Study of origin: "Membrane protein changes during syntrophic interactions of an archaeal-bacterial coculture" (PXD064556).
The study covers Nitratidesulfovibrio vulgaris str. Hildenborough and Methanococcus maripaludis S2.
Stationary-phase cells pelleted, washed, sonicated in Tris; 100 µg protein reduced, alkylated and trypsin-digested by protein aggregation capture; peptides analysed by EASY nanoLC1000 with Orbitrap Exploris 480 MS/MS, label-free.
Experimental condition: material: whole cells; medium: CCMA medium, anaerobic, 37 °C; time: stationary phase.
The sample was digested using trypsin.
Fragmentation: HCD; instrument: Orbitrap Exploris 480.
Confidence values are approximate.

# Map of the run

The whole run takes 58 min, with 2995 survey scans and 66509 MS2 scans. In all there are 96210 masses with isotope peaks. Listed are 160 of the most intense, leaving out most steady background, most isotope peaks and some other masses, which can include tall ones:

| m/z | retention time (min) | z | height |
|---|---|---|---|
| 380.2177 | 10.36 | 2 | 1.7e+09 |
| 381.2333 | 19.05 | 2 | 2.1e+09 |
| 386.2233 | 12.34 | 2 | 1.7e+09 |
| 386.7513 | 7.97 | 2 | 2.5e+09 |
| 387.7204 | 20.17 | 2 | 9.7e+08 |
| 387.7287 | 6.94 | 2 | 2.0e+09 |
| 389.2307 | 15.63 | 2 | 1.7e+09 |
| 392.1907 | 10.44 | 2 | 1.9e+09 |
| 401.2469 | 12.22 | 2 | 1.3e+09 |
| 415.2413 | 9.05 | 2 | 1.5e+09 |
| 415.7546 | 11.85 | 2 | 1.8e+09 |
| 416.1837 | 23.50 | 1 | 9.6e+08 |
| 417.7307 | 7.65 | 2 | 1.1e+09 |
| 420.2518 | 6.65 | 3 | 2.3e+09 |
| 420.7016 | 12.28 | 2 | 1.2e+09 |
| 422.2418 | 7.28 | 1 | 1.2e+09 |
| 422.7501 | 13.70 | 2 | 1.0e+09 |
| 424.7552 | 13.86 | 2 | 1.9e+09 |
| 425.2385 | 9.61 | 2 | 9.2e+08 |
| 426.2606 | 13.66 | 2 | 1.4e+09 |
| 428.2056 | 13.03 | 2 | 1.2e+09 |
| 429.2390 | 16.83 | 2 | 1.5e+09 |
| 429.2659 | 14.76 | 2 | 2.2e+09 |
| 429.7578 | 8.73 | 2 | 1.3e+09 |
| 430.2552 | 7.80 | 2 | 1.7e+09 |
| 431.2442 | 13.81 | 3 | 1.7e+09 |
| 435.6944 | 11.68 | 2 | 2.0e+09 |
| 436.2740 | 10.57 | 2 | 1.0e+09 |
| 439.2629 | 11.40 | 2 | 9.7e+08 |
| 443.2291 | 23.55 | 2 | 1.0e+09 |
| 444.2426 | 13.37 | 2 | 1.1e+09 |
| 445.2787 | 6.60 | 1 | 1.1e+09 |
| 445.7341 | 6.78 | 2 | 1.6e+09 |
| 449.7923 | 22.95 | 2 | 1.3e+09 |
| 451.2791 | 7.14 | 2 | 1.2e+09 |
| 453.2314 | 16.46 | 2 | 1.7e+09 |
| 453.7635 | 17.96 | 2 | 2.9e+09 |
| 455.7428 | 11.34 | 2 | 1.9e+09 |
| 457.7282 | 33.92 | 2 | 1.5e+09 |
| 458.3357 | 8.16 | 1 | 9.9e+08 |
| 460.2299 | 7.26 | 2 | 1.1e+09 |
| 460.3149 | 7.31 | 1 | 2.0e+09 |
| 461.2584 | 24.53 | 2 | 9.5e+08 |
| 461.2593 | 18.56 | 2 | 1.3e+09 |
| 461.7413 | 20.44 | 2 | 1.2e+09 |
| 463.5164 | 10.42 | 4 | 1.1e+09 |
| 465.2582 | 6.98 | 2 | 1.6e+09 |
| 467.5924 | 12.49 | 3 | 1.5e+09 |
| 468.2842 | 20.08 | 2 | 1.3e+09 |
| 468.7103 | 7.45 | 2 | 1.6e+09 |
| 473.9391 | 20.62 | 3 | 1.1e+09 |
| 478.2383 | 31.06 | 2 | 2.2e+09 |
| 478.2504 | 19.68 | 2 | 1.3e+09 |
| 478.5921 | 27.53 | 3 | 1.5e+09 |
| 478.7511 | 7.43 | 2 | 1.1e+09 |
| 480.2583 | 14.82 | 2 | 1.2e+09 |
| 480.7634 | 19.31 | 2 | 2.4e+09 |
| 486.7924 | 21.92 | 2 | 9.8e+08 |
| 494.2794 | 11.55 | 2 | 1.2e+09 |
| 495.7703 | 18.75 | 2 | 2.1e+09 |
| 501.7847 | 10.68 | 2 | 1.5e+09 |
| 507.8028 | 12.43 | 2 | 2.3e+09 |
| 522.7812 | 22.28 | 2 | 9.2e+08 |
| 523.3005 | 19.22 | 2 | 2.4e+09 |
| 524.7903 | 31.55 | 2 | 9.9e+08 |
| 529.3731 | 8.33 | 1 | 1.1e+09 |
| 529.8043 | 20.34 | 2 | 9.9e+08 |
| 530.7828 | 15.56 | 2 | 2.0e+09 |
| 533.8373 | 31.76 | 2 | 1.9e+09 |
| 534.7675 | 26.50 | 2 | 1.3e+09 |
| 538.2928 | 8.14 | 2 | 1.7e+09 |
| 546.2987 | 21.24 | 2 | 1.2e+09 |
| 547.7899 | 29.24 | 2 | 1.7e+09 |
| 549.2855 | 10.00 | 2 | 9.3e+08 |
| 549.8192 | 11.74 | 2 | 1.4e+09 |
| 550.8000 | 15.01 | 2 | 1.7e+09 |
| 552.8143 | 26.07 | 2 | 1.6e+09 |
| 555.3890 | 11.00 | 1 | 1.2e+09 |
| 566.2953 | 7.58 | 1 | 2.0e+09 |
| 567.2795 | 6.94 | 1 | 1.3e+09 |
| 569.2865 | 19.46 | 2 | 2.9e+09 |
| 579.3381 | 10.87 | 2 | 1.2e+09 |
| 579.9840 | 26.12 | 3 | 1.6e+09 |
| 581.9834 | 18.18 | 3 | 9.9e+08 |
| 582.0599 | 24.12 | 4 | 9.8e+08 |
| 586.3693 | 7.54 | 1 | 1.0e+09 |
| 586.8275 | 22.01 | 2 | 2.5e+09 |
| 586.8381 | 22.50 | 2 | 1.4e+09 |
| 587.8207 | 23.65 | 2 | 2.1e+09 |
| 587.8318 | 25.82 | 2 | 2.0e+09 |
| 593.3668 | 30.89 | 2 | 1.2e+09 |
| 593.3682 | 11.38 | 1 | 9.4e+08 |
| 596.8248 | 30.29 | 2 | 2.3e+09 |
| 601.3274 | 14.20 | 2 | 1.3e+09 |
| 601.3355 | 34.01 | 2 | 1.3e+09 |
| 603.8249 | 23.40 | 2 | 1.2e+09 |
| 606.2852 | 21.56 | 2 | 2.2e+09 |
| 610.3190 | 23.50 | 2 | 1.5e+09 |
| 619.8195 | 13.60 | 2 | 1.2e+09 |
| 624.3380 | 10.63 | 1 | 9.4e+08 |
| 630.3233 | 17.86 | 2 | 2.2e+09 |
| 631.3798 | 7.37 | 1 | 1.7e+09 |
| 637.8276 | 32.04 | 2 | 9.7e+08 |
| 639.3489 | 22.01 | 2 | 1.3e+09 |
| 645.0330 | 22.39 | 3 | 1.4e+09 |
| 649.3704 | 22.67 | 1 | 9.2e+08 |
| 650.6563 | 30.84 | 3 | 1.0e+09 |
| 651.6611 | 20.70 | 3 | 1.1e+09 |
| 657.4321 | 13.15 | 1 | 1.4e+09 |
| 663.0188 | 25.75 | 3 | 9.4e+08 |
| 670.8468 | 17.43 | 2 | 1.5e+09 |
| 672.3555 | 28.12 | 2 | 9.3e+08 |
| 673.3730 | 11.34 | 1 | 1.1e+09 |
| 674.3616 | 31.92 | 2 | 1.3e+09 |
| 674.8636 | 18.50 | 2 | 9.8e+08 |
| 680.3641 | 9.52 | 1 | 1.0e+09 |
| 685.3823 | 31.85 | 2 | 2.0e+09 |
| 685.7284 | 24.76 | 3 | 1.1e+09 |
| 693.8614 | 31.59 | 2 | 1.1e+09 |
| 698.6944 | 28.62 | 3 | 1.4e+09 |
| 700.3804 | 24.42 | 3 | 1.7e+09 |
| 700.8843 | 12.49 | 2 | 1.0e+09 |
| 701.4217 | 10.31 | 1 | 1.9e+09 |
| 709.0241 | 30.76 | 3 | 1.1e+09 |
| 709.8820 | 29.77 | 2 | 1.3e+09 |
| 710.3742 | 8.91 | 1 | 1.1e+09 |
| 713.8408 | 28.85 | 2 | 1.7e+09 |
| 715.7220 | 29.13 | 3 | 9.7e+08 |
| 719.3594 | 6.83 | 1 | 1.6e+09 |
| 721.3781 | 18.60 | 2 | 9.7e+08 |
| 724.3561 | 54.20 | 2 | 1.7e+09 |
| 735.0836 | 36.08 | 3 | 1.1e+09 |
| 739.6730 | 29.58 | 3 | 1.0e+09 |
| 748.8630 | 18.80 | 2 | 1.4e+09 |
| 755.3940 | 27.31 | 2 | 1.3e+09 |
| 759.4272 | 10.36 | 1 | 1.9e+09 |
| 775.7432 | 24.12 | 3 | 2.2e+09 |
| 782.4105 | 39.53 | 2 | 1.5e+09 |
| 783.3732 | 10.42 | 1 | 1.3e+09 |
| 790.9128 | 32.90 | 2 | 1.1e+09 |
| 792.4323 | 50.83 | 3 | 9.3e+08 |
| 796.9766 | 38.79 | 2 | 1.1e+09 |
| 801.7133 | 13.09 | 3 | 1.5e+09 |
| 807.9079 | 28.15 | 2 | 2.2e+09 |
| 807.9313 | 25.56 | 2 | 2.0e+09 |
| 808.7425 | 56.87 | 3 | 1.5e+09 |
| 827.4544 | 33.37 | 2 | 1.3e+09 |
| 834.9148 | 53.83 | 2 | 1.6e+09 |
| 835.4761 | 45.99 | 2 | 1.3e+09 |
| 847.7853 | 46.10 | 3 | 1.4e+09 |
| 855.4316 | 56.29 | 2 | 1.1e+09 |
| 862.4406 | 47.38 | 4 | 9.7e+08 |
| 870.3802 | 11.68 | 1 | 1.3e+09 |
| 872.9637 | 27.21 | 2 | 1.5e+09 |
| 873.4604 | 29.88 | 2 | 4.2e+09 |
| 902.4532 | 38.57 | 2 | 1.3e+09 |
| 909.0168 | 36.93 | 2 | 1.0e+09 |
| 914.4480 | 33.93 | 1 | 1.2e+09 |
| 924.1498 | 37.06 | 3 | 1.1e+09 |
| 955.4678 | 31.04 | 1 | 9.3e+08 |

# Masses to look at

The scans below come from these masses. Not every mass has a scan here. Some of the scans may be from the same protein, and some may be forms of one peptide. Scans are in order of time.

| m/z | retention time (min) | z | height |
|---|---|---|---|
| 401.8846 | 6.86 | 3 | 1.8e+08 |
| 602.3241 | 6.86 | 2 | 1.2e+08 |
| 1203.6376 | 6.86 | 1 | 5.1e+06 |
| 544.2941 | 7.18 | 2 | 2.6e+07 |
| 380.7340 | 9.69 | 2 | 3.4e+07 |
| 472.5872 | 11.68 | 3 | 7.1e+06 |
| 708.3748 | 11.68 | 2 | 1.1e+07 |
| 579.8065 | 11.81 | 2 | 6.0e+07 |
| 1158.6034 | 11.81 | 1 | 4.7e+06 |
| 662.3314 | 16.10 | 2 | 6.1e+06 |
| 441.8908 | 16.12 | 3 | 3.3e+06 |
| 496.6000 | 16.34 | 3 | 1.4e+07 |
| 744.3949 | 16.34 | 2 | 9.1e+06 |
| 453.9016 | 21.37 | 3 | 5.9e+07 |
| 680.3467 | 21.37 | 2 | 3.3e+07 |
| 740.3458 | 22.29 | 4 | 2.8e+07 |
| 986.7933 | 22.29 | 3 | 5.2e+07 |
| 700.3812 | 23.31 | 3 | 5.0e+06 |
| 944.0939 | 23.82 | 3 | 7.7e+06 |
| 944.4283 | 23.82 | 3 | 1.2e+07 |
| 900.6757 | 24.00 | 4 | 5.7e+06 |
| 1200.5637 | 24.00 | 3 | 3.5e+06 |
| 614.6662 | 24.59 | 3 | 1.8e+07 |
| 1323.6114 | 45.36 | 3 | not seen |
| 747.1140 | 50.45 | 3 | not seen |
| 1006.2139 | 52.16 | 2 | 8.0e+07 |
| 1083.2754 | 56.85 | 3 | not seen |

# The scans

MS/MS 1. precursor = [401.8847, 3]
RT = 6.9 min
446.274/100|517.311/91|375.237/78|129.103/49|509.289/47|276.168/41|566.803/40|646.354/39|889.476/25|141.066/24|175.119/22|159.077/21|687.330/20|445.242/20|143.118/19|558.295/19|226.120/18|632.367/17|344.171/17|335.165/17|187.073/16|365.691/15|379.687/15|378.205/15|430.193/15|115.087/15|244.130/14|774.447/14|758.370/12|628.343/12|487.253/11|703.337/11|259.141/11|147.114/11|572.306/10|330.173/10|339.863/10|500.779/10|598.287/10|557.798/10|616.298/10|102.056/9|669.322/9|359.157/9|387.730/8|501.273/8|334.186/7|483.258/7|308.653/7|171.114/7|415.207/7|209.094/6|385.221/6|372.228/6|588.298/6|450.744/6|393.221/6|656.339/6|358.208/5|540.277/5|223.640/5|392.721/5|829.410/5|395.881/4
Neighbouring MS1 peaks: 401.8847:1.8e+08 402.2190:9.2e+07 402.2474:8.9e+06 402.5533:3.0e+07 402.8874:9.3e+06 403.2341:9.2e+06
Rank 1: ADKDKEAAVTR
Probability correct: 0.99
Runners-up: n/a
Peak identities:
y1 175.119
y2 276.168
y3 375.237
y4 446.274
y4²⁺ 223.640
y5 517.311
y6 646.354
y7 774.447
y7²⁺ 387.730
y8 889.476
y8²⁺ 445.242
y9²⁺ 509.289
y9³⁺ 339.863
y10²⁺ 566.803
y10³⁺ 378.205
b2 187.073
b4 430.193
b5 558.295
b6 687.330
b6²⁺ 344.171
b7 758.370
b7²⁺ 379.687
b8 829.410
b8²⁺ 415.207
y2-NH3 259.141
y3-NH3 358.208
y6-H2O 628.343
y9-NH3²⁺ 500.779
y10-H2O²⁺ 557.798
b5-H2O 540.277
b6-H2O 669.322
b6-H2O²⁺ 335.165
a2 159.077
prec-H2O³⁺ 395.881
internal-AV-CO 143.118
internal-AV 171.114
internal-DK 244.130
internal-DKD 359.157
internal-KDK 372.228
internal-DKDK 487.253
Imm-E 102.056

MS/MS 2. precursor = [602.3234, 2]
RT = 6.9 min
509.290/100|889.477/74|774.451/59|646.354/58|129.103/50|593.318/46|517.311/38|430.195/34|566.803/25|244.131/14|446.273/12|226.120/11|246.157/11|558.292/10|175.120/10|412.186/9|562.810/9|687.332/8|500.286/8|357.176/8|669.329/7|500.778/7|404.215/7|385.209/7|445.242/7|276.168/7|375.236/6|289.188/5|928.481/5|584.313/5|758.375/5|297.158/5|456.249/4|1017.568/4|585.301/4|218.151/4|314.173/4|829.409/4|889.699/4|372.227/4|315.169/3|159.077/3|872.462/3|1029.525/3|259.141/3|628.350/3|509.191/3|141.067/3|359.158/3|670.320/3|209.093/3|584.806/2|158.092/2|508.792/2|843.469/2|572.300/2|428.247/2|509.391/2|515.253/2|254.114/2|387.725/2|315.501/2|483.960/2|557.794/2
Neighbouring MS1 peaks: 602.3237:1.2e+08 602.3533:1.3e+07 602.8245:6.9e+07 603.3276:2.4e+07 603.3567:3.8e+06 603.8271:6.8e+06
Same neutral mass as scan 1, in a different charge state and at about the same time. Recurring here: scan 1's y5, y6, y7, y7²⁺, y8, y8²⁺, y9²⁺ and y10²⁺.
Rank 1: ADKDKEAAVTR
Probability correct: 0.99
Runners-up: n/a
Peak identities:
y1 175.120
y2 276.168
y3 375.236
y4 446.273
y5 517.311
y6 646.354
y7 774.451
y7²⁺ 387.725
y8 889.477
y8²⁺ 445.242
y9 1017.568
y9²⁺ 509.290
y10²⁺ 566.803
b3 315.169
b4 430.195
b5 558.292
b6 687.332
b7 758.375
b8 829.409
b9 928.481
b10 1029.525
y1-NH3 158.092
y2-NH3 259.141
y5-NH3 500.286
y6-H2O 628.350
y9-NH3²⁺ 500.778
y10-H2O²⁺ 557.794
b3-H2O 297.158
b4-H2O 412.186
b6-H2O 669.329
a2 159.077
prec-H2O²⁺ 593.318
internal-DK 244.131
internal-DKD 359.158
internal-KDK 372.227

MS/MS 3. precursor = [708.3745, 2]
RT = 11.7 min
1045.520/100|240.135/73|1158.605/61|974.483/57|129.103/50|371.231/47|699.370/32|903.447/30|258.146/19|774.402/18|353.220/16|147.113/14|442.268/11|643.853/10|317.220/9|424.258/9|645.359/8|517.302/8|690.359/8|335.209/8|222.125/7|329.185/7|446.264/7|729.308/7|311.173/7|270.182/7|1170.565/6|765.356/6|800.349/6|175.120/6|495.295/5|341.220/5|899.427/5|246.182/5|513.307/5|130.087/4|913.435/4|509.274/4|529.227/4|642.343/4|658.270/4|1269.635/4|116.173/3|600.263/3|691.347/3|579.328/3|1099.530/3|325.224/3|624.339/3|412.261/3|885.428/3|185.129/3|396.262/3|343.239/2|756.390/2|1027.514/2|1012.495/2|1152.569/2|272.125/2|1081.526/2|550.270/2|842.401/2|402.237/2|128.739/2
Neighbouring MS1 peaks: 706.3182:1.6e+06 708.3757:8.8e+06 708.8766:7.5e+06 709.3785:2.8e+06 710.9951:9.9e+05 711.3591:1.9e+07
Rank 1: EKIAAEEQAEAVK
Probability correct: 0.99
Runners-up: n/a
Peak identities:
y1 147.113
y2 246.182
y3 317.220
y4 446.264
y5 517.302
y6 645.359
y7 774.402
y8 903.447
y9 974.483
y10 1045.520
y11 1158.605
y12²⁺ 643.853
b2 258.146
b3 371.231
b4 442.268
b5 513.307
b6 642.343
b10 1099.530
b10²⁺ 550.270
b11 1170.565
b12 1269.635
y1-H2O 129.103
y1-NH3 130.087
y7-H2O 756.390
y8-H2O 885.428
y10-H2O 1027.514
b2-H2O 240.135
b3-H2O 353.220
b4-H2O 424.258
b5-H2O 495.295
b6-H2O 624.339
b10-H2O 1081.526
a3 343.239
prec-H2O²⁺ 699.370
internal-IA 185.129
internal-AAE 272.125

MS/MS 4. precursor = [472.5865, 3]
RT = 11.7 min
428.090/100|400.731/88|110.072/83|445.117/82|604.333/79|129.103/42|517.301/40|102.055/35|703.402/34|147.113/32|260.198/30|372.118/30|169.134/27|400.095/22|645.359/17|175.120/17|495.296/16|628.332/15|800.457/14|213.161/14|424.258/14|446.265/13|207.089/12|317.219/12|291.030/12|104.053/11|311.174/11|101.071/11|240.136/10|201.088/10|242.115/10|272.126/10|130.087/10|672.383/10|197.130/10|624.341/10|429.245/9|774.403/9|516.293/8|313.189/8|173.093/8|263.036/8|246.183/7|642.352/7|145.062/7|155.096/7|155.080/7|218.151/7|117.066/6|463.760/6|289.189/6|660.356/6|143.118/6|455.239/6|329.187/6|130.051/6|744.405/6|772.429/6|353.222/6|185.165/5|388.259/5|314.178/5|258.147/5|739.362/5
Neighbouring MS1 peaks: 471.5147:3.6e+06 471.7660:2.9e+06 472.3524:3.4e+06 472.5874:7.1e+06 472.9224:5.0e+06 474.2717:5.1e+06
Same neutral mass as scan 3, at another charge and at about the same time. Shared peaks include that scan's b6, y1, y2, y3, y4, y5, y6 and y7.
Rank 1: EKIAAEEQAEAVK
Probability correct: 0.99
Runners-up: n/a
Peak identities:
y1 147.113
y2 246.183
y3 317.219
y4 446.265
y5 517.301
y6 645.359
y7 774.403
b2 258.147
b6 642.352
y1-H2O 129.103
y1-NH3 130.087
y6-NH3 628.332
y6-H2O²⁺ 314.178
b2-H2O 240.136
b3-H2O 353.222
b4-H2O 424.258
b5-H2O 495.296
b6-H2O 624.341
a1 102.055
internal-AAE 272.126
Imm-Q 101.071

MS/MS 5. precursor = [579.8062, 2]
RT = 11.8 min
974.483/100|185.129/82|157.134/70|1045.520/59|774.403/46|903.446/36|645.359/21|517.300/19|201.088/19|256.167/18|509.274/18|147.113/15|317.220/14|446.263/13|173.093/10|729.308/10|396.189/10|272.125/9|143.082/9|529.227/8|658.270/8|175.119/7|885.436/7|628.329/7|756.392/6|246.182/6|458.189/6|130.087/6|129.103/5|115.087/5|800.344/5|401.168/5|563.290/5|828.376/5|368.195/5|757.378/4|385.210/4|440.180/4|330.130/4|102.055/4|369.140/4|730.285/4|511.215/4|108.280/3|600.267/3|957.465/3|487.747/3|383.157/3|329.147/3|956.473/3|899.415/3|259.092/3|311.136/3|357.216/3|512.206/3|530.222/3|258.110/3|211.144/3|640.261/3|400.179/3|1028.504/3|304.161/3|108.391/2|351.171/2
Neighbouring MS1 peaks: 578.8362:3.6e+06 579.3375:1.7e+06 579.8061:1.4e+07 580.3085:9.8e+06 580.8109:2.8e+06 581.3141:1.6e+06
Against scan 3, this peptide measures about 257.14 Da lighter. Shared peaks include scan 3's y3, y4, y5, y6, y7, y8, y9 and y10. Moved by the same mass: that scan's b4 to 185.129 (b2 here), b5 to 256.167 (b3 here), b6 to 385.210 (b4 here).
Rank 1: IAAEEQAEAVK
Probability correct: 0.99
Runners-up: n/a
Peak identities:
y1 147.113
y2 246.182
y3 317.220
y4 446.263
y5 517.300
y6 645.359
y7 774.403
y8 903.446
y9 974.483
y9²⁺ 487.747
y10 1045.520
b2 185.129
b3 256.167
b4 385.210
y1-H2O 129.103
y1-NH3 130.087
y6-NH3 628.329
y7-H2O 756.392
y7-NH3 757.378
y8-H2O 885.436
y9-H2O 956.473
y9-NH3 957.465
a2 157.134
a4 357.216
internal-AA-CO 115.087
internal-AA 143.082
internal-AE-CO 173.093
internal-AE 201.088
internal-EQ 258.110
internal-EE 259.092
internal-AAE 272.125
internal-EQA-H2O 311.136
internal-EQA 329.147
internal-AEE 330.130
internal-AAEE 401.168
internal-AEEQ 458.189
Imm-E 102.055

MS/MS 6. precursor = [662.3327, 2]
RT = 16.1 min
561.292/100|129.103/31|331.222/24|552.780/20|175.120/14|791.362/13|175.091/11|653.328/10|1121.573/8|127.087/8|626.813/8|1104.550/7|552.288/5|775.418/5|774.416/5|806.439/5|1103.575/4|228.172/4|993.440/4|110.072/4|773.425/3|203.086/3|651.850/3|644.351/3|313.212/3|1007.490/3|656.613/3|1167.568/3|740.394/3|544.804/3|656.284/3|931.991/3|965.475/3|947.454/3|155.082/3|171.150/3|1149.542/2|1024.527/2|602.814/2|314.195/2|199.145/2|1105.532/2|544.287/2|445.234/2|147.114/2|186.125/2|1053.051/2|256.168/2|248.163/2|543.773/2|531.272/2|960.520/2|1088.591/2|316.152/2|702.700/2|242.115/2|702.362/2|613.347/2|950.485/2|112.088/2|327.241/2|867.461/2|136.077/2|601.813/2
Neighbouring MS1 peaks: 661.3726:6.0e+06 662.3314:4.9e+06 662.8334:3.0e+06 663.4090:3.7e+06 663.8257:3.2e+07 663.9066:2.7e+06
Rank 1: AMPGSSYALDRR
Probability correct: 0.90
Runners-up: n/a
Peak identities:
y1 175.120
y2 331.222
y9 1024.527
y10 1121.573
y10²⁺ 561.292
y11²⁺ 626.813
b2 203.086
b10 993.440
b11 1149.542
y2-H2O 313.212
y2-NH3 314.195
y5-NH3 613.347
y6-H2O 775.418
y9-NH3 1007.490
y10-NH3 1104.550
y10-H2O²⁺ 552.288
y10-NH3²⁺ 552.780
a2 175.091
prec-H2O²⁺ 653.328
internal-PG-CO 127.087
internal-PG 155.082
internal-PGS 242.115
Imm-R-NH3 112.088
Imm-Y 136.077

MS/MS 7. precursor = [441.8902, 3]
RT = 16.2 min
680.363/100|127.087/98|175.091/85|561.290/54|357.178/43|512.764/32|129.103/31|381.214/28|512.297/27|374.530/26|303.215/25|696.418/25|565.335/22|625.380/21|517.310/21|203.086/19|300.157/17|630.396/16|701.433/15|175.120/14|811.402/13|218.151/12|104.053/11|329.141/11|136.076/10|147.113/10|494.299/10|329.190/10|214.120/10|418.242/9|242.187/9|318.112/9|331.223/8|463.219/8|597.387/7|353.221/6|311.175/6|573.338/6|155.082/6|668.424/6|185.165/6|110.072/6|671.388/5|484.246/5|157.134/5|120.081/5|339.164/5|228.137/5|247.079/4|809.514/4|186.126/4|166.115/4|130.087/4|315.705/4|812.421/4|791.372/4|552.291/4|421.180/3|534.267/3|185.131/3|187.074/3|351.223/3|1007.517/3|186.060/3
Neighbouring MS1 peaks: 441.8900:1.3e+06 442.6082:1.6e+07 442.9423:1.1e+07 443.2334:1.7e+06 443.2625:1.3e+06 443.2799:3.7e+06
Same neutral mass as scan 6, at another charge and at about the same time. The peaks in common include that scan's b2, y1, y2 and y10²⁺.
Rank 1: AMPGSSYALDRR
Probability correct: 0.90
Runners-up: n/a
Peak identities:
y1 175.120
y2 331.223
y2²⁺ 166.115
y9²⁺ 512.764
y10²⁺ 561.290
y10³⁺ 374.530
b2 203.086
y10-H2O²⁺ 552.291
a2 175.091
internal-ALD 300.157
internal-YALD 463.219
Imm-M 104.053
Imm-Y 136.076
Probably co-isolated: AMDAIYAK, charge 2, m/z 441.73; its peaks: y1 147.113, y2 218.151, b3 318.112, y3 381.214, y4 494.299, y5 565.335, y6 680.363, y7 811.402

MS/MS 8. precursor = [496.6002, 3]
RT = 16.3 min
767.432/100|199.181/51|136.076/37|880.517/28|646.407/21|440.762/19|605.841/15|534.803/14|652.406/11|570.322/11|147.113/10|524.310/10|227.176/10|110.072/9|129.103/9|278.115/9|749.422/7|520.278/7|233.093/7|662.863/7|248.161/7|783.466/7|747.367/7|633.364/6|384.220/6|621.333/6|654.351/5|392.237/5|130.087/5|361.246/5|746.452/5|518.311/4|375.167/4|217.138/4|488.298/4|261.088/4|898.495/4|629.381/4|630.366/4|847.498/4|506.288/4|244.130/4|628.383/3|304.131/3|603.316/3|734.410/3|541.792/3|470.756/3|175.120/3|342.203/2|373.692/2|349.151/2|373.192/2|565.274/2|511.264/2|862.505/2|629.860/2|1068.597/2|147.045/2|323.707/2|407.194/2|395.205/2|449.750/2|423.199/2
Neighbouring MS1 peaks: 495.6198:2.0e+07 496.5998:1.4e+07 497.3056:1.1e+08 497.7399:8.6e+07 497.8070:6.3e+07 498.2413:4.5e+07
Rank 1: YNAAGLDHPVFRK
Probability correct: 0.99
Runners-up: n/a
Peak identities:
y1 147.113
y5 646.407
y5²⁺ 323.707
y6 783.466
y6²⁺ 392.237
y7 898.495
y7²⁺ 449.750
y8²⁺ 506.288
y9 1068.597
y9²⁺ 534.803
y10²⁺ 570.322
y11²⁺ 605.841
y12²⁺ 662.863
b2 278.115
b3 349.151
y1-H2O 129.103
y1-NH3 130.087
y5-NH3 629.381
y12-NH3²⁺ 654.351
b2-NH3 261.088
internal-GLDH 423.199
Imm-H 110.072
Imm-Y 136.076
Probably co-isolated: LIDKYLTK, charge 2, m/z 497.31; its peaks: b2 227.176, y2 248.161, b3 342.203, y3 361.246, y4 524.310, b5 633.364, y5 652.406, b6 746.452, y6 767.432, b7 847.498, y7 880.517

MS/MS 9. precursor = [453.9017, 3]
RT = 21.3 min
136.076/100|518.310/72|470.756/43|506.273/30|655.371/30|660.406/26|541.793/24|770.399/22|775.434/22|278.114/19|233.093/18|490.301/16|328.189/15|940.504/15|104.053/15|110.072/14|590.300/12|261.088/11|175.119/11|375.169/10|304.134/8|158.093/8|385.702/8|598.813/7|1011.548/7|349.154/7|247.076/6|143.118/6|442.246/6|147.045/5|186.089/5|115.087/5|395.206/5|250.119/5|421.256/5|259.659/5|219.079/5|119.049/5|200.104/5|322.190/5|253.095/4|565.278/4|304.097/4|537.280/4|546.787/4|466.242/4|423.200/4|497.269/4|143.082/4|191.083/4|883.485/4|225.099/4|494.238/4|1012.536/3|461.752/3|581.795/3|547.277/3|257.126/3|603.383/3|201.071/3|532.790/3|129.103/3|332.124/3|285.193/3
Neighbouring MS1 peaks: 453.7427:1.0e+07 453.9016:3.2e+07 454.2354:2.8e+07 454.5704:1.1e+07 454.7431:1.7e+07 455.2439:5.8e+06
Relative to scan 8, the neutral mass is about 128.10 Da lighter. The peaks in common include that scan's b2 and b3. Shifted by that mass, divided by the ion's charge: scan 8's y5 to 518.310 (y4 here), y5²⁺ to 259.659 (y4²⁺ here), y6 to 655.371 (y5 here), y6²⁺ to 328.189 (y5²⁺ here), y7 to 770.399 (y6 here).
Rank 1: YNAAGLDHPVFR
Probability correct: 0.99
Runners-up: n/a
Peak identities:
y1 175.119
y2 322.190
y3 421.256
y4 518.310
y4²⁺ 259.659
y5 655.371
y5²⁺ 328.189
y6 770.399
y6²⁺ 385.702
y7 883.485
y7²⁺ 442.246
y8 940.504
y8²⁺ 470.756
y9 1011.548
y9²⁺ 506.273
y10²⁺ 541.793
y11²⁺ 598.813
b2 278.114
b3 349.154
b6 590.300
y1-NH3 158.093
y8-H2O²⁺ 461.752
y9-H2O²⁺ 497.269
y10-H2O²⁺ 532.790
b2-NH3 261.088
b3-NH3 332.124
a2 250.119
internal-AA-CO 115.087
internal-AA 143.082
internal-NA 186.089
internal-AAG 200.104
internal-DH-CO 225.099
internal-DH 253.095
internal-NAA 257.126
internal-GLDH 423.200
Imm-H 110.072
Imm-Y 136.076
Probably co-isolated: MDGLTTLR, charge 2, m/z 453.74; its peaks: b2 247.076, b3 304.097, y4 490.301, y5 603.383, y6 660.406, y7 775.434

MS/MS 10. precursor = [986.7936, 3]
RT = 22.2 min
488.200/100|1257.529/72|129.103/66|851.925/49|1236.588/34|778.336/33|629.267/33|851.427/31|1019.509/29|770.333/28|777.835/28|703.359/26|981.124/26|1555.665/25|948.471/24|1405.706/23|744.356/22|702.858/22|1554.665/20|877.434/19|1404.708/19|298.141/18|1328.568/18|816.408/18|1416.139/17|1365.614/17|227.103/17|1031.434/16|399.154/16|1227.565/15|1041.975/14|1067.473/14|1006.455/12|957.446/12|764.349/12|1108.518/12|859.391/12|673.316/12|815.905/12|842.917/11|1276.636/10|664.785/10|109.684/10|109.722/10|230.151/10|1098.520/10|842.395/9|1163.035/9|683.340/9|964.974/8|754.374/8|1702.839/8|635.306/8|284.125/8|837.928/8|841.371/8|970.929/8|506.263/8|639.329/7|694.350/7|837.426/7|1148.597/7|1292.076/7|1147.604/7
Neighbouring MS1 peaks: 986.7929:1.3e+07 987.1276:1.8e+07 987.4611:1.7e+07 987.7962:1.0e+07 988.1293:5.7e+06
Rank 1: KTFEEELAAKEQPEAPEGDDAGKPGEDA
Probability correct: 0.99
Runners-up: n/a
Peak identities:
y5 488.200
y7 673.316
y8 744.356
y9 859.391
y11 1031.434
y13 1257.529
y13²⁺ 629.267
y14 1328.568
y14²⁺ 664.785
y16 1554.665
y16²⁺ 777.835
b2 230.151
b4 506.263
b5 635.306
b6 764.349
b7 877.434
b8 948.471
b9 1019.509
b10 1147.604
b12 1404.708
b12²⁺ 702.858
b14²⁺ 815.905
b15²⁺ 851.427
y9-H2O 841.371
b12-NH3²⁺ 694.350
b15-NH3²⁺ 842.917
b19-NH3²⁺ 1041.975
b22-H2O²⁺ 1163.035
b23-NH3²⁺ 1227.565
prec-NH3³⁺ 981.124
internal-PE 227.103
internal-PEG 284.125
internal-PEA 298.141
internal-PEGD 399.154
b12²⁺+i 703.359
y16²⁺+i 778.336
b14²⁺+i 816.408
b15²⁺+i 851.925
b12+i 1405.706
y16+i 1555.665

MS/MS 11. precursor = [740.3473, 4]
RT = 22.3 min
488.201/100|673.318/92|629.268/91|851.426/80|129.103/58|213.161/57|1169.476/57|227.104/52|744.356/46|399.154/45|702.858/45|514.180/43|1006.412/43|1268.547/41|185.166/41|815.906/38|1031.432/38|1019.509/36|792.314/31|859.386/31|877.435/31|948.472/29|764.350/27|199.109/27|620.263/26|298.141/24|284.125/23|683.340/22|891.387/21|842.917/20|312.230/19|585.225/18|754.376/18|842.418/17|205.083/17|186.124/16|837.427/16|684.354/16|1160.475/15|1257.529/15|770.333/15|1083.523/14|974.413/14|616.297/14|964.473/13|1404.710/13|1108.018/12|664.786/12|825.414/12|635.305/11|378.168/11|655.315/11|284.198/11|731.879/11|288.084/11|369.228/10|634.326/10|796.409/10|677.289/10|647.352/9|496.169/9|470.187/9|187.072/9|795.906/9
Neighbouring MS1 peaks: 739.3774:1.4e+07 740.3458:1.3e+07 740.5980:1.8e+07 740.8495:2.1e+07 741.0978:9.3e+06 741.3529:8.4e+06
The same neutral mass as scan 10, at another charge and at about the same time. Recurring here: scan 10's y5, y7, y8, y9, y11, y13, y13²⁺ and y14²⁺.
Rank 1: KTFEEELAAKEQPEAPEGDDAGKPGEDA
Probability correct: 0.99
Runners-up: n/a
Peak identities:
y2 205.083
y5 488.201
y6 616.297
y7 673.318
y8 744.356
y9 859.386
y10 974.413
y11 1031.432
y12 1160.475
y13 1257.529
y13²⁺ 629.268
y14²⁺ 664.786
b5 635.305
b6 764.350
b7 877.435
b8 948.472
b9 1019.509
b12 1404.710
b12²⁺ 702.858
b14²⁺ 815.906
b15²⁺ 851.426
b17²⁺ 964.473
b20²⁺ 1108.018
y2-H2O 187.072
y5-H2O 470.187
y13-H2O²⁺ 620.263
b15-H2O²⁺ 842.418
b15-NH3²⁺ 842.917
internal-GK 186.124
internal-PE-CO 199.109
internal-PE 227.104
internal-PEG 284.125
internal-GDD 288.084
internal-PEA 298.141
internal-TFE 378.168
internal-PEGD 399.154
internal-PEGDD 514.180

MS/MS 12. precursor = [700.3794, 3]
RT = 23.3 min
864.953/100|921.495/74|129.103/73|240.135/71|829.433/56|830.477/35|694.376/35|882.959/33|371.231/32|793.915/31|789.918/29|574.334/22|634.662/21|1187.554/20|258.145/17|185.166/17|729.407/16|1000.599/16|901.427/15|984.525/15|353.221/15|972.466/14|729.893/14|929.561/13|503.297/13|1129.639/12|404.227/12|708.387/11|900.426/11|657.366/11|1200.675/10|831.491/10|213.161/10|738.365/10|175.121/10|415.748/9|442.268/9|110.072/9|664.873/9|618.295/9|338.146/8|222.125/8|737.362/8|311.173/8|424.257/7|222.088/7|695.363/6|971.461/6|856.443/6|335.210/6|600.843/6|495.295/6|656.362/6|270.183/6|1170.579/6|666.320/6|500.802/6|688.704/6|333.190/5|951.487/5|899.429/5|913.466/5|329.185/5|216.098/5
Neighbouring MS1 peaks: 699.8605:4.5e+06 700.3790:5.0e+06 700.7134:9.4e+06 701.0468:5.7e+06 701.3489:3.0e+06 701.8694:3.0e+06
Against scan 4, this peptide measures about 683.38 Da heavier. Recurring here: that scan's b2. Moved by the same mass: scan 4's y2 to 929.561 (y9 here), y3 to 1000.599 (y10 here), y4 to 1129.639 (y11 here), y5 to 1200.675 (y12 here).
Rank 1: EKIAAEEQAEAVKQAVAASR
Probability correct: 0.99
Runners-up: n/a
Peak identities:
y1 175.121
y3 333.190
y4 404.227
y5 503.297
y6 574.334
y8²⁺ 415.748
y9 929.561
y10 1000.599
y10²⁺ 500.802
y11 1129.639
y12 1200.675
y12²⁺ 600.843
y13²⁺ 664.873
y15²⁺ 793.915
y16²⁺ 829.433
y17²⁺ 864.953
y18²⁺ 921.495
y19³⁺ 657.366
b2 258.145
b3 371.231
b4 442.268
b11 1170.579
y13-NH3²⁺ 656.362
y17-NH3²⁺ 856.443
b2-H2O 240.135
b3-H2O 353.221
b4-H2O 424.257
b5-H2O 495.295
b15-H2O²⁺ 789.918
prec-H2O³⁺ 694.376
internal-VAAS 329.185

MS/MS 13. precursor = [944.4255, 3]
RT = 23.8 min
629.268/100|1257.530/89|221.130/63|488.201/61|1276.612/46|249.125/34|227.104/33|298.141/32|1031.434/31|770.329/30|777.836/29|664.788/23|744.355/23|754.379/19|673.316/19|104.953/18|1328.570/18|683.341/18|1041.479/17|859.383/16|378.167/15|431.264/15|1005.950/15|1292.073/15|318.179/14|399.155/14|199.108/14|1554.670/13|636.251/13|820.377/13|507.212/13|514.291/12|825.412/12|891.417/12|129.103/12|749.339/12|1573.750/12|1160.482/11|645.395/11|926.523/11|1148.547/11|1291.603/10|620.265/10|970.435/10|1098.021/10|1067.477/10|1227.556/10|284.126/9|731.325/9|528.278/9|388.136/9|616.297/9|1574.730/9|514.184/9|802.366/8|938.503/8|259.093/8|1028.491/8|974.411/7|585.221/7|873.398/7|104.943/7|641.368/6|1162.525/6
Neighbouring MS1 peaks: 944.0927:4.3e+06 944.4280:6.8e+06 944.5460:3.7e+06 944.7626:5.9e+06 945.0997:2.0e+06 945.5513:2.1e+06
Rank 1: TFEEELAAKEQPEAPEGDDAGKPGEDA picked at isotope +1
Probability correct: 0.99
Runners-up: n/a
Peak identities:
y5 488.201
y6 616.297
y7 673.316
y8 744.355
y9 859.383
y10 974.411
y11 1031.434
y12 1160.482
y13 1257.530
y13²⁺ 629.268
y14 1328.570
y14²⁺ 664.788
y16 1554.670
y16²⁺ 777.836
y19²⁺ 970.435
y20²⁺ 1005.950
y21²⁺ 1041.479
y22²⁺ 1098.021
y23²⁺ 1162.525
b2 249.125
b3 378.167
b4 507.212
b5 636.251
b6 749.339
b7 820.377
b8 891.417
b10 1148.547
b11 1276.612
b14 1573.750
y13-H2O²⁺ 620.265
b6-H2O 731.325
b7-H2O 802.366
b8-H2O 873.398
a2 221.130
internal-PE-CO 199.108
internal-PE 227.104
internal-EE 259.093
internal-PEG 284.126
internal-PEA 298.141
internal-EEE 388.136
internal-PEGD 399.155
internal-PEGDD 514.184
internal-PEGDDA 585.221

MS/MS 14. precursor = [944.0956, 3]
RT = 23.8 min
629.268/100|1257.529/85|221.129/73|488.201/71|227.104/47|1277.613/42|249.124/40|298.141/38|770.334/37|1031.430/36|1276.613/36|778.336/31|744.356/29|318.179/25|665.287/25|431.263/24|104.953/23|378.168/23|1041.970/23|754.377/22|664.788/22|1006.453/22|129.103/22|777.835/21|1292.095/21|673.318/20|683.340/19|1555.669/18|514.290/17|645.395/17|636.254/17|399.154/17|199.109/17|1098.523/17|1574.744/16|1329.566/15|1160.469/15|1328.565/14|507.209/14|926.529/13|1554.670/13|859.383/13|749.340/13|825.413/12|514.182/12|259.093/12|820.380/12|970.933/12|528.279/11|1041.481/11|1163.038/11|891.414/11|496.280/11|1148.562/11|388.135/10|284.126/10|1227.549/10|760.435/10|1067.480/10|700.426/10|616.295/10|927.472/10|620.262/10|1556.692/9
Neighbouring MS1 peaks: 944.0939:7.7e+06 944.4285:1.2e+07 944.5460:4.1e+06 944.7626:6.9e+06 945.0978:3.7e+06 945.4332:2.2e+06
Against scan 10, this peptide measures about 128.09 Da lighter. Shared peaks include scan 10's y9, y11, y13, y13²⁺, y14, y14²⁺, y16 and y16²⁺. Moved by the same mass: that scan's b4 to 378.168 (b3 here), b5 to 507.209 (b4 here), b6 to 636.254 (b5 here), b7 to 749.340 (b6 here), b8 to 820.380 (b7 here).
Rank 1: TFEEELAAKEQPEAPEGDDAGKPGEDA
Probability correct: 0.99
Runners-up: n/a
Peak identities:
y5 488.201
y6 616.295
y7 673.318
y8 744.356
y9 859.383
y11 1031.430
y12 1160.469
y13 1257.529
y13²⁺ 629.268
y14 1328.565
y14²⁺ 664.788
y16 1554.670
y16²⁺ 777.835
y21²⁺ 1041.481
b2 249.124
b3 378.168
b4 507.209
b5 636.254
b6 749.340
b7 820.380
b8 891.414
b10 1148.562
b11 1276.613
y13-H2O²⁺ 620.262
b22-H2O²⁺ 1163.038
a2 221.129
internal-PE-CO 199.109
internal-PE 227.104
internal-EE 259.093
internal-PEG 284.126
internal-PEA 298.141
internal-EEE 388.135
internal-PEGD 399.154
internal-PEGDD 514.182
y14²⁺+i 665.287
y16²⁺+i 778.336
b11+i 1277.613
y14+i 1329.566
y16+i 1555.669

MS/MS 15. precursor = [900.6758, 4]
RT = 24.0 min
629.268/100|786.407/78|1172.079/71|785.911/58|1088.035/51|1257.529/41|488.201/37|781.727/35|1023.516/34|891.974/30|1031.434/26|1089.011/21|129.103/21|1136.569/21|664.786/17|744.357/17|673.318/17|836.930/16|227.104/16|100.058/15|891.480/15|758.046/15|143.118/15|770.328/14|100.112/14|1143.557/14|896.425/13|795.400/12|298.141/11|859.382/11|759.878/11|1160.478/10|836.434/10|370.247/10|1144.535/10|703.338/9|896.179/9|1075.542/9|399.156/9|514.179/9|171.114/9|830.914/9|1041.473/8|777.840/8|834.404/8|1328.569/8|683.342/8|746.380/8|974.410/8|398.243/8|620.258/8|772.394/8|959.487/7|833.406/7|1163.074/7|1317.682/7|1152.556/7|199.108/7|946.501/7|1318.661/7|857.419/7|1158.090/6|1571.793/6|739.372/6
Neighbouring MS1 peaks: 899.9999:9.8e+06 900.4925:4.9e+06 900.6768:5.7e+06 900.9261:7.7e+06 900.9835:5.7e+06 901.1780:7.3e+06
Compared with scan 11, the neutral mass is about 641.31 Da heavier. The peaks in common include scan 11's y8, y9, y10, y11, y12, y13, y13²⁺ and y14²⁺. Moved by the same mass, divided by the ion's charge: that scan's b12²⁺ to 1023.516 (b18²⁺ here), b14²⁺ to 1136.569 (b20²⁺ here), b15²⁺ to 1172.079 (b21²⁺ here).
Rank 1: AVDEARKTFEEELAAKEQPEAPEGDDAGKPGEDA
Probability correct: 0.90
Runners-up: n/a
Peak identities:
y5 488.201
y7 673.318
y8 744.357
y9 859.382
y10 974.410
y11 1031.434
y12 1160.478
y13 1257.529
y13²⁺ 629.268
y14 1328.569
y14²⁺ 664.786
y16²⁺ 777.840
y21²⁺ 1041.473
b2 171.114
b12²⁺ 703.338
b13²⁺ 759.878
b14²⁺ 795.400
b15²⁺ 830.914
b17²⁺ 959.487
b18²⁺ 1023.516
b20²⁺ 1136.569
b20³⁺ 758.046
b21²⁺ 1172.079
b21³⁺ 781.727
y13-H2O²⁺ 620.258
y22-H2O²⁺ 1089.011
b21-H2O²⁺ 1163.074
a2 143.118
prec-H2O⁴⁺ 896.179
prec-NH3⁴⁺ 896.425
internal-PE-CO 199.108
internal-PE 227.104
internal-PEA 298.141
internal-PEGD 399.156
internal-PEGDD 514.179

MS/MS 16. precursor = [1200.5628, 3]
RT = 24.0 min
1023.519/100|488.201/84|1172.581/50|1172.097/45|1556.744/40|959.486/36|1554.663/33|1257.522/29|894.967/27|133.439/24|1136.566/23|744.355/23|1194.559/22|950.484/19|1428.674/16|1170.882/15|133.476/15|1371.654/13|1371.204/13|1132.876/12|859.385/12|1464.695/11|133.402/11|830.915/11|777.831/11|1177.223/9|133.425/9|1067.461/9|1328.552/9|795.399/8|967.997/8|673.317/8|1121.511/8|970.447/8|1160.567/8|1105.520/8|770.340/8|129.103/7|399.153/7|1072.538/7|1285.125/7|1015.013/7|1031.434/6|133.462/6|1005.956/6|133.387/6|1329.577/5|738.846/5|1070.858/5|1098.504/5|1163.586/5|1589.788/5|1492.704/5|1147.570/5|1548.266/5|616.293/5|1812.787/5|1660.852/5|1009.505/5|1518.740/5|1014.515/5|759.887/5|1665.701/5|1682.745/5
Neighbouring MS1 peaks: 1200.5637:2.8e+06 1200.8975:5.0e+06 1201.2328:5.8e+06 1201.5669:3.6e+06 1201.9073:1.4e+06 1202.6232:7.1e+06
The same neutral mass as scan 15, in a different charge state and at about the same time. Recurring here: scan 15's y5, y7, y8, y9, y11, y13, y14 and y16²⁺.
Rank 1: AVDEARKTFEEELAAKEQPEAPEGDDAGKPGEDA
Probability correct: 0.90
Runners-up: n/a
Peak identities:
y5 488.201
y6 616.293
y7 673.317
y8 744.355
y9 859.385
y11 1031.434
y13 1257.522
y14 1328.552
y16 1554.663
y16²⁺ 777.831
y17 1682.745
y19²⁺ 970.447
y20²⁺ 1005.956
y31³⁺ 1105.520
b10 1147.570
b13 1518.740
b13²⁺ 759.887
b14 1589.788
b14²⁺ 795.399
b15 1660.852
b15²⁺ 830.915
b16²⁺ 894.967
b17²⁺ 959.486
b18²⁺ 1023.519
b20²⁺ 1136.566
b21²⁺ 1172.097
b23²⁺ 1285.125
b26²⁺ 1428.674
b28²⁺ 1492.704
b29²⁺ 1556.744
y17-NH3 1665.701
b17-H2O²⁺ 950.484
b18-H2O²⁺ 1014.515
b18-NH3²⁺ 1015.013
b21-NH3²⁺ 1163.586
prec-H2O³⁺ 1194.559
internal-PEGD 399.153

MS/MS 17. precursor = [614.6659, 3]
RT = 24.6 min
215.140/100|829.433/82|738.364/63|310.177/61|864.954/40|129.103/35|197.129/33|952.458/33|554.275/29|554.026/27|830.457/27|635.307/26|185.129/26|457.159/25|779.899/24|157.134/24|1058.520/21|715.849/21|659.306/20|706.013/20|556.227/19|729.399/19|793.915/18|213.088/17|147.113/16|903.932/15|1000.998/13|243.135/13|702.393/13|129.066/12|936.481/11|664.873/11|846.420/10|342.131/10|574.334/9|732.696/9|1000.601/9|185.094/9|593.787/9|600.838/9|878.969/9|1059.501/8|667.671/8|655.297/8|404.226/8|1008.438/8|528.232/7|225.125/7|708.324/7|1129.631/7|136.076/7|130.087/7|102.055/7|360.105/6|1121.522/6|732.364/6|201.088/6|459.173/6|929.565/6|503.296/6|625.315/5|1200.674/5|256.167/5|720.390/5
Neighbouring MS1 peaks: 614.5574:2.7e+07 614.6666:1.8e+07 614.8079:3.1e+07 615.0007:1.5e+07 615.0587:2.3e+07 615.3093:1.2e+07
Against scan 12, the neutral mass is about 257.14 Da lighter. The peaks in common include that scan's y10, y11, y12, y12²⁺, y13²⁺, y15²⁺, y16²⁺ and y17²⁺. Shifted by that mass: scan 12's b4 to 185.129 (b2 here).
Rank 1: IAAEEQAEAVKQAVAASR
Probability correct: 0.99
Runners-up: n/a
Peak identities:
y4 404.226
y5 503.296
y6 574.334
y7 702.393
y9 929.565
y10 1000.601
y11 1129.631
y12 1200.674
y12²⁺ 600.838
y13²⁺ 664.873
y14²⁺ 729.399
y15²⁺ 793.915
y16²⁺ 829.433
y17²⁺ 864.954
b2 185.129
b3 256.167
y14-H2O²⁺ 720.390
a2 157.134
Imm-E 102.055

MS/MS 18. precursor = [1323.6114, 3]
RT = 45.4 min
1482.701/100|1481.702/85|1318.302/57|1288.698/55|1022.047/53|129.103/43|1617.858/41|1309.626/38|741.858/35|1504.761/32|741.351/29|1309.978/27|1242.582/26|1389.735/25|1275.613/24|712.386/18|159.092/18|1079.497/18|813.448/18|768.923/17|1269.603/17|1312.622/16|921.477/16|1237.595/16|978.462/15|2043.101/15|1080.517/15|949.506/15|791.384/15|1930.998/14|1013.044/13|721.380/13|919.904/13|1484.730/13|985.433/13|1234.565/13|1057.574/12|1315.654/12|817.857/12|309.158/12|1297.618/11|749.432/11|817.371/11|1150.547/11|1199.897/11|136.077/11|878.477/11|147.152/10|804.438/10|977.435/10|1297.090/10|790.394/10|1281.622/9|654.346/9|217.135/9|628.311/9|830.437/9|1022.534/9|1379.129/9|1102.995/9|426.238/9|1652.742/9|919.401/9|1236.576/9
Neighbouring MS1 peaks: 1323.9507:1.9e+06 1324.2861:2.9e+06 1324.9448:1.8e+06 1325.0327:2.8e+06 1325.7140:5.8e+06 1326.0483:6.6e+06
Rank 1: YIDHVYGEQEMGGTAWMYLSGVPFSATGMNEELGTK
Probability correct: 0.90
Runners-up: n/a
Peak identities:
y7 790.394
y9 978.462
y10 1079.497
y11 1150.547
y12 1237.595
y14 1481.702
y14²⁺ 741.351
b5 628.311
b6 791.384
b8 977.435
b10 1234.565
b16²⁺ 919.401
y1-H2O 129.103
y23-H2O²⁺ 1236.576
b15-H2O²⁺ 817.371
b15-NH3²⁺ 817.857
Imm-Y 136.077
Imm-W 159.092
y14²⁺+i 741.858
b16²⁺+i 919.904
y14+i 1482.701

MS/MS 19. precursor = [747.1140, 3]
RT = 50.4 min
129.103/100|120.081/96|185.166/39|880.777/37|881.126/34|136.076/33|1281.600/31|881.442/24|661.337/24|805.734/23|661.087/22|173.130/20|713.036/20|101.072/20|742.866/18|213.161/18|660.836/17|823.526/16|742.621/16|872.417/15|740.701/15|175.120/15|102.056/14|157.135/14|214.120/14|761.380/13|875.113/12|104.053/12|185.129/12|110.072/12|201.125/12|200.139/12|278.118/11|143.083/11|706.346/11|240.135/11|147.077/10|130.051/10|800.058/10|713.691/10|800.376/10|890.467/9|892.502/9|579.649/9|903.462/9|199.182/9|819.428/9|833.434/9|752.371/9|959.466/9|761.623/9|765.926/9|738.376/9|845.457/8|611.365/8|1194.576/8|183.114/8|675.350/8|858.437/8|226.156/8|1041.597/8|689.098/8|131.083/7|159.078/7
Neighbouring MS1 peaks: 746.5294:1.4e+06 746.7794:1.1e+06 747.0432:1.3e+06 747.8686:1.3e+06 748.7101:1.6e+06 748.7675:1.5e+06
Rank 1: unknown

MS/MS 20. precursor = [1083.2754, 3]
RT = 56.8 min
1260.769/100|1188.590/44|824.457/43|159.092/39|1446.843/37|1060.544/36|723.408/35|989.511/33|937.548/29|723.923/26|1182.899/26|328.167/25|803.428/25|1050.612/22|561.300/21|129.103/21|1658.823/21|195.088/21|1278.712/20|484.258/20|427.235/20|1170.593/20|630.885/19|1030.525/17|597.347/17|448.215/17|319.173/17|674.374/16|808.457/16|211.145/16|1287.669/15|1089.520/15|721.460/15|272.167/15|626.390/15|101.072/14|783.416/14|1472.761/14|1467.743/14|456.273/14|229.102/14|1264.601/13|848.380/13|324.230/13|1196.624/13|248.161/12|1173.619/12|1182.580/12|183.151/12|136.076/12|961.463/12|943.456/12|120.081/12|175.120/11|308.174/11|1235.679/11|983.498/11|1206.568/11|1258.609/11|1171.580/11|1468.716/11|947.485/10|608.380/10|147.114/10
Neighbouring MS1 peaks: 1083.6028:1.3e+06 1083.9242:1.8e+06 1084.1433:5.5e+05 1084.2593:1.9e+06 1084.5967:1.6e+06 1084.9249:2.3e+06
Rank 1: SAPEYTAGALGAVPM(ox)VVGIWPILLTGAYAITK picked at isotope +1
Probability correct: 0.80
Runners-up: SAPEYTAGALGAVP(ox)MVVGIWPILLTGAYAITK picked at isotope +1 (0.10)
The doubt is over which residue is modified.
Peak identities, taking the likeliest candidate:
y1 147.114
y2 248.161
y7 723.408
y8 824.457
y9 937.548
y10 1050.612
y12 1260.769
y12²⁺ 630.885
y13 1446.843
y13²⁺ 723.923
b9 848.380
b10 961.463
b12 1089.520
b13 1188.590
y1-H2O 129.103
b10-H2O 943.456
b13-H2O 1170.593
internal-PI-CO 183.151
internal-PI 211.145
internal-PIL 324.230
Imm-Y 136.076
Imm-W 159.092

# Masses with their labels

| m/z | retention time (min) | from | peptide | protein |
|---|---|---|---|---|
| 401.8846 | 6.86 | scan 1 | ADKDKEAAVTR | DVU_0535 |
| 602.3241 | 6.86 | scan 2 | ADKDKEAAVTR | DVU_0535 |
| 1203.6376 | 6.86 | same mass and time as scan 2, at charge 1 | ADKDKEAAVTR | DVU_0535 |
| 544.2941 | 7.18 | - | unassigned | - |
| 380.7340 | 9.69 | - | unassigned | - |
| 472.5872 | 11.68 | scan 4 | EKIAAEEQAEAVK | DVU_0535 |
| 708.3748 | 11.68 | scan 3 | EKIAAEEQAEAVK | DVU_0535 |
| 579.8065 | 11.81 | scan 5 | IAAEEQAEAVK | DVU_0535 |
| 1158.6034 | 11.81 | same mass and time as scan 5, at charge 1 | IAAEEQAEAVK | DVU_0535 |
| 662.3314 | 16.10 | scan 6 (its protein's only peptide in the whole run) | AMPGSSYALDRR | diguanylate cyclase (Q72AD0) (rests on one peptide) |
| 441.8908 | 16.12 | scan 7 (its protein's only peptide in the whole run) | AMPGSSYALDRR | diguanylate cyclase (Q72AD0) (rests on one peptide) |
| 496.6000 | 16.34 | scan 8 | YNAAGLDHPVFRK | DVU_0535 |
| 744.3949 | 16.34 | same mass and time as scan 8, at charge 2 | YNAAGLDHPVFRK | DVU_0535 |
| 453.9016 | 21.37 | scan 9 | YNAAGLDHPVFR | DVU_0535 |
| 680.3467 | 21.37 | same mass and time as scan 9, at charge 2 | YNAAGLDHPVFR | DVU_0535 |
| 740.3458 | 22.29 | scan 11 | KTFEEELAAKEQPEAPEGDDAGKPGEDA | DVU_0535 |
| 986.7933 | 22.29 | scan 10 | KTFEEELAAKEQPEAPEGDDAGKPGEDA | DVU_0535 |
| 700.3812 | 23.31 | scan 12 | EKIAAEEQAEAVKQAVAASR | DVU_0535 |
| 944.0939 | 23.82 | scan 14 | TFEEELAAKEQPEAPEGDDAGKPGEDA | DVU_0535 |
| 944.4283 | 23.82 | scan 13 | TFEEELAAKEQPEAPEGDDAGKPGEDA picked at isotope +1 | DVU_0535 |
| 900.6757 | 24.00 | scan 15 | AVDEARKTFEEELAAKEQPEAPEGDDAGKPGEDA | DVU_0535 |
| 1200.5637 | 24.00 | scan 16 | AVDEARKTFEEELAAKEQPEAPEGDDAGKPGEDA | DVU_0535 |
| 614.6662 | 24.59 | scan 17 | IAAEEQAEAVKQAVAASR | DVU_0535 |
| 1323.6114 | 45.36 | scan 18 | YIDHVYGEQEMGGTAWMYLSGVPFSATGMNEELGTK | DVU_0535 |
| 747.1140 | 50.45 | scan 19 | unassigned | - |
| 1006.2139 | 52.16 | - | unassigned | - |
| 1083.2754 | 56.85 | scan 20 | SAPEYTAGALGAVPM(ox)VVGIWPILLTGAYAITK picked at isotope +1 (site uncertain) | DVU_0535 |

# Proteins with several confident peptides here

- Scans 1, 2, 3, 4, 5, 8, 9, 10, 11, 12, 13, 14, 15, 16, 17, 18 and 20: 12 peptides of Protein DVU_0535 (DVU_0535, P33389, Nitratidesulfovibrio vulgaris). These scans cover residues 95-107, 219-286, 289-308, 322-332 and 337-370 of its 370 residues.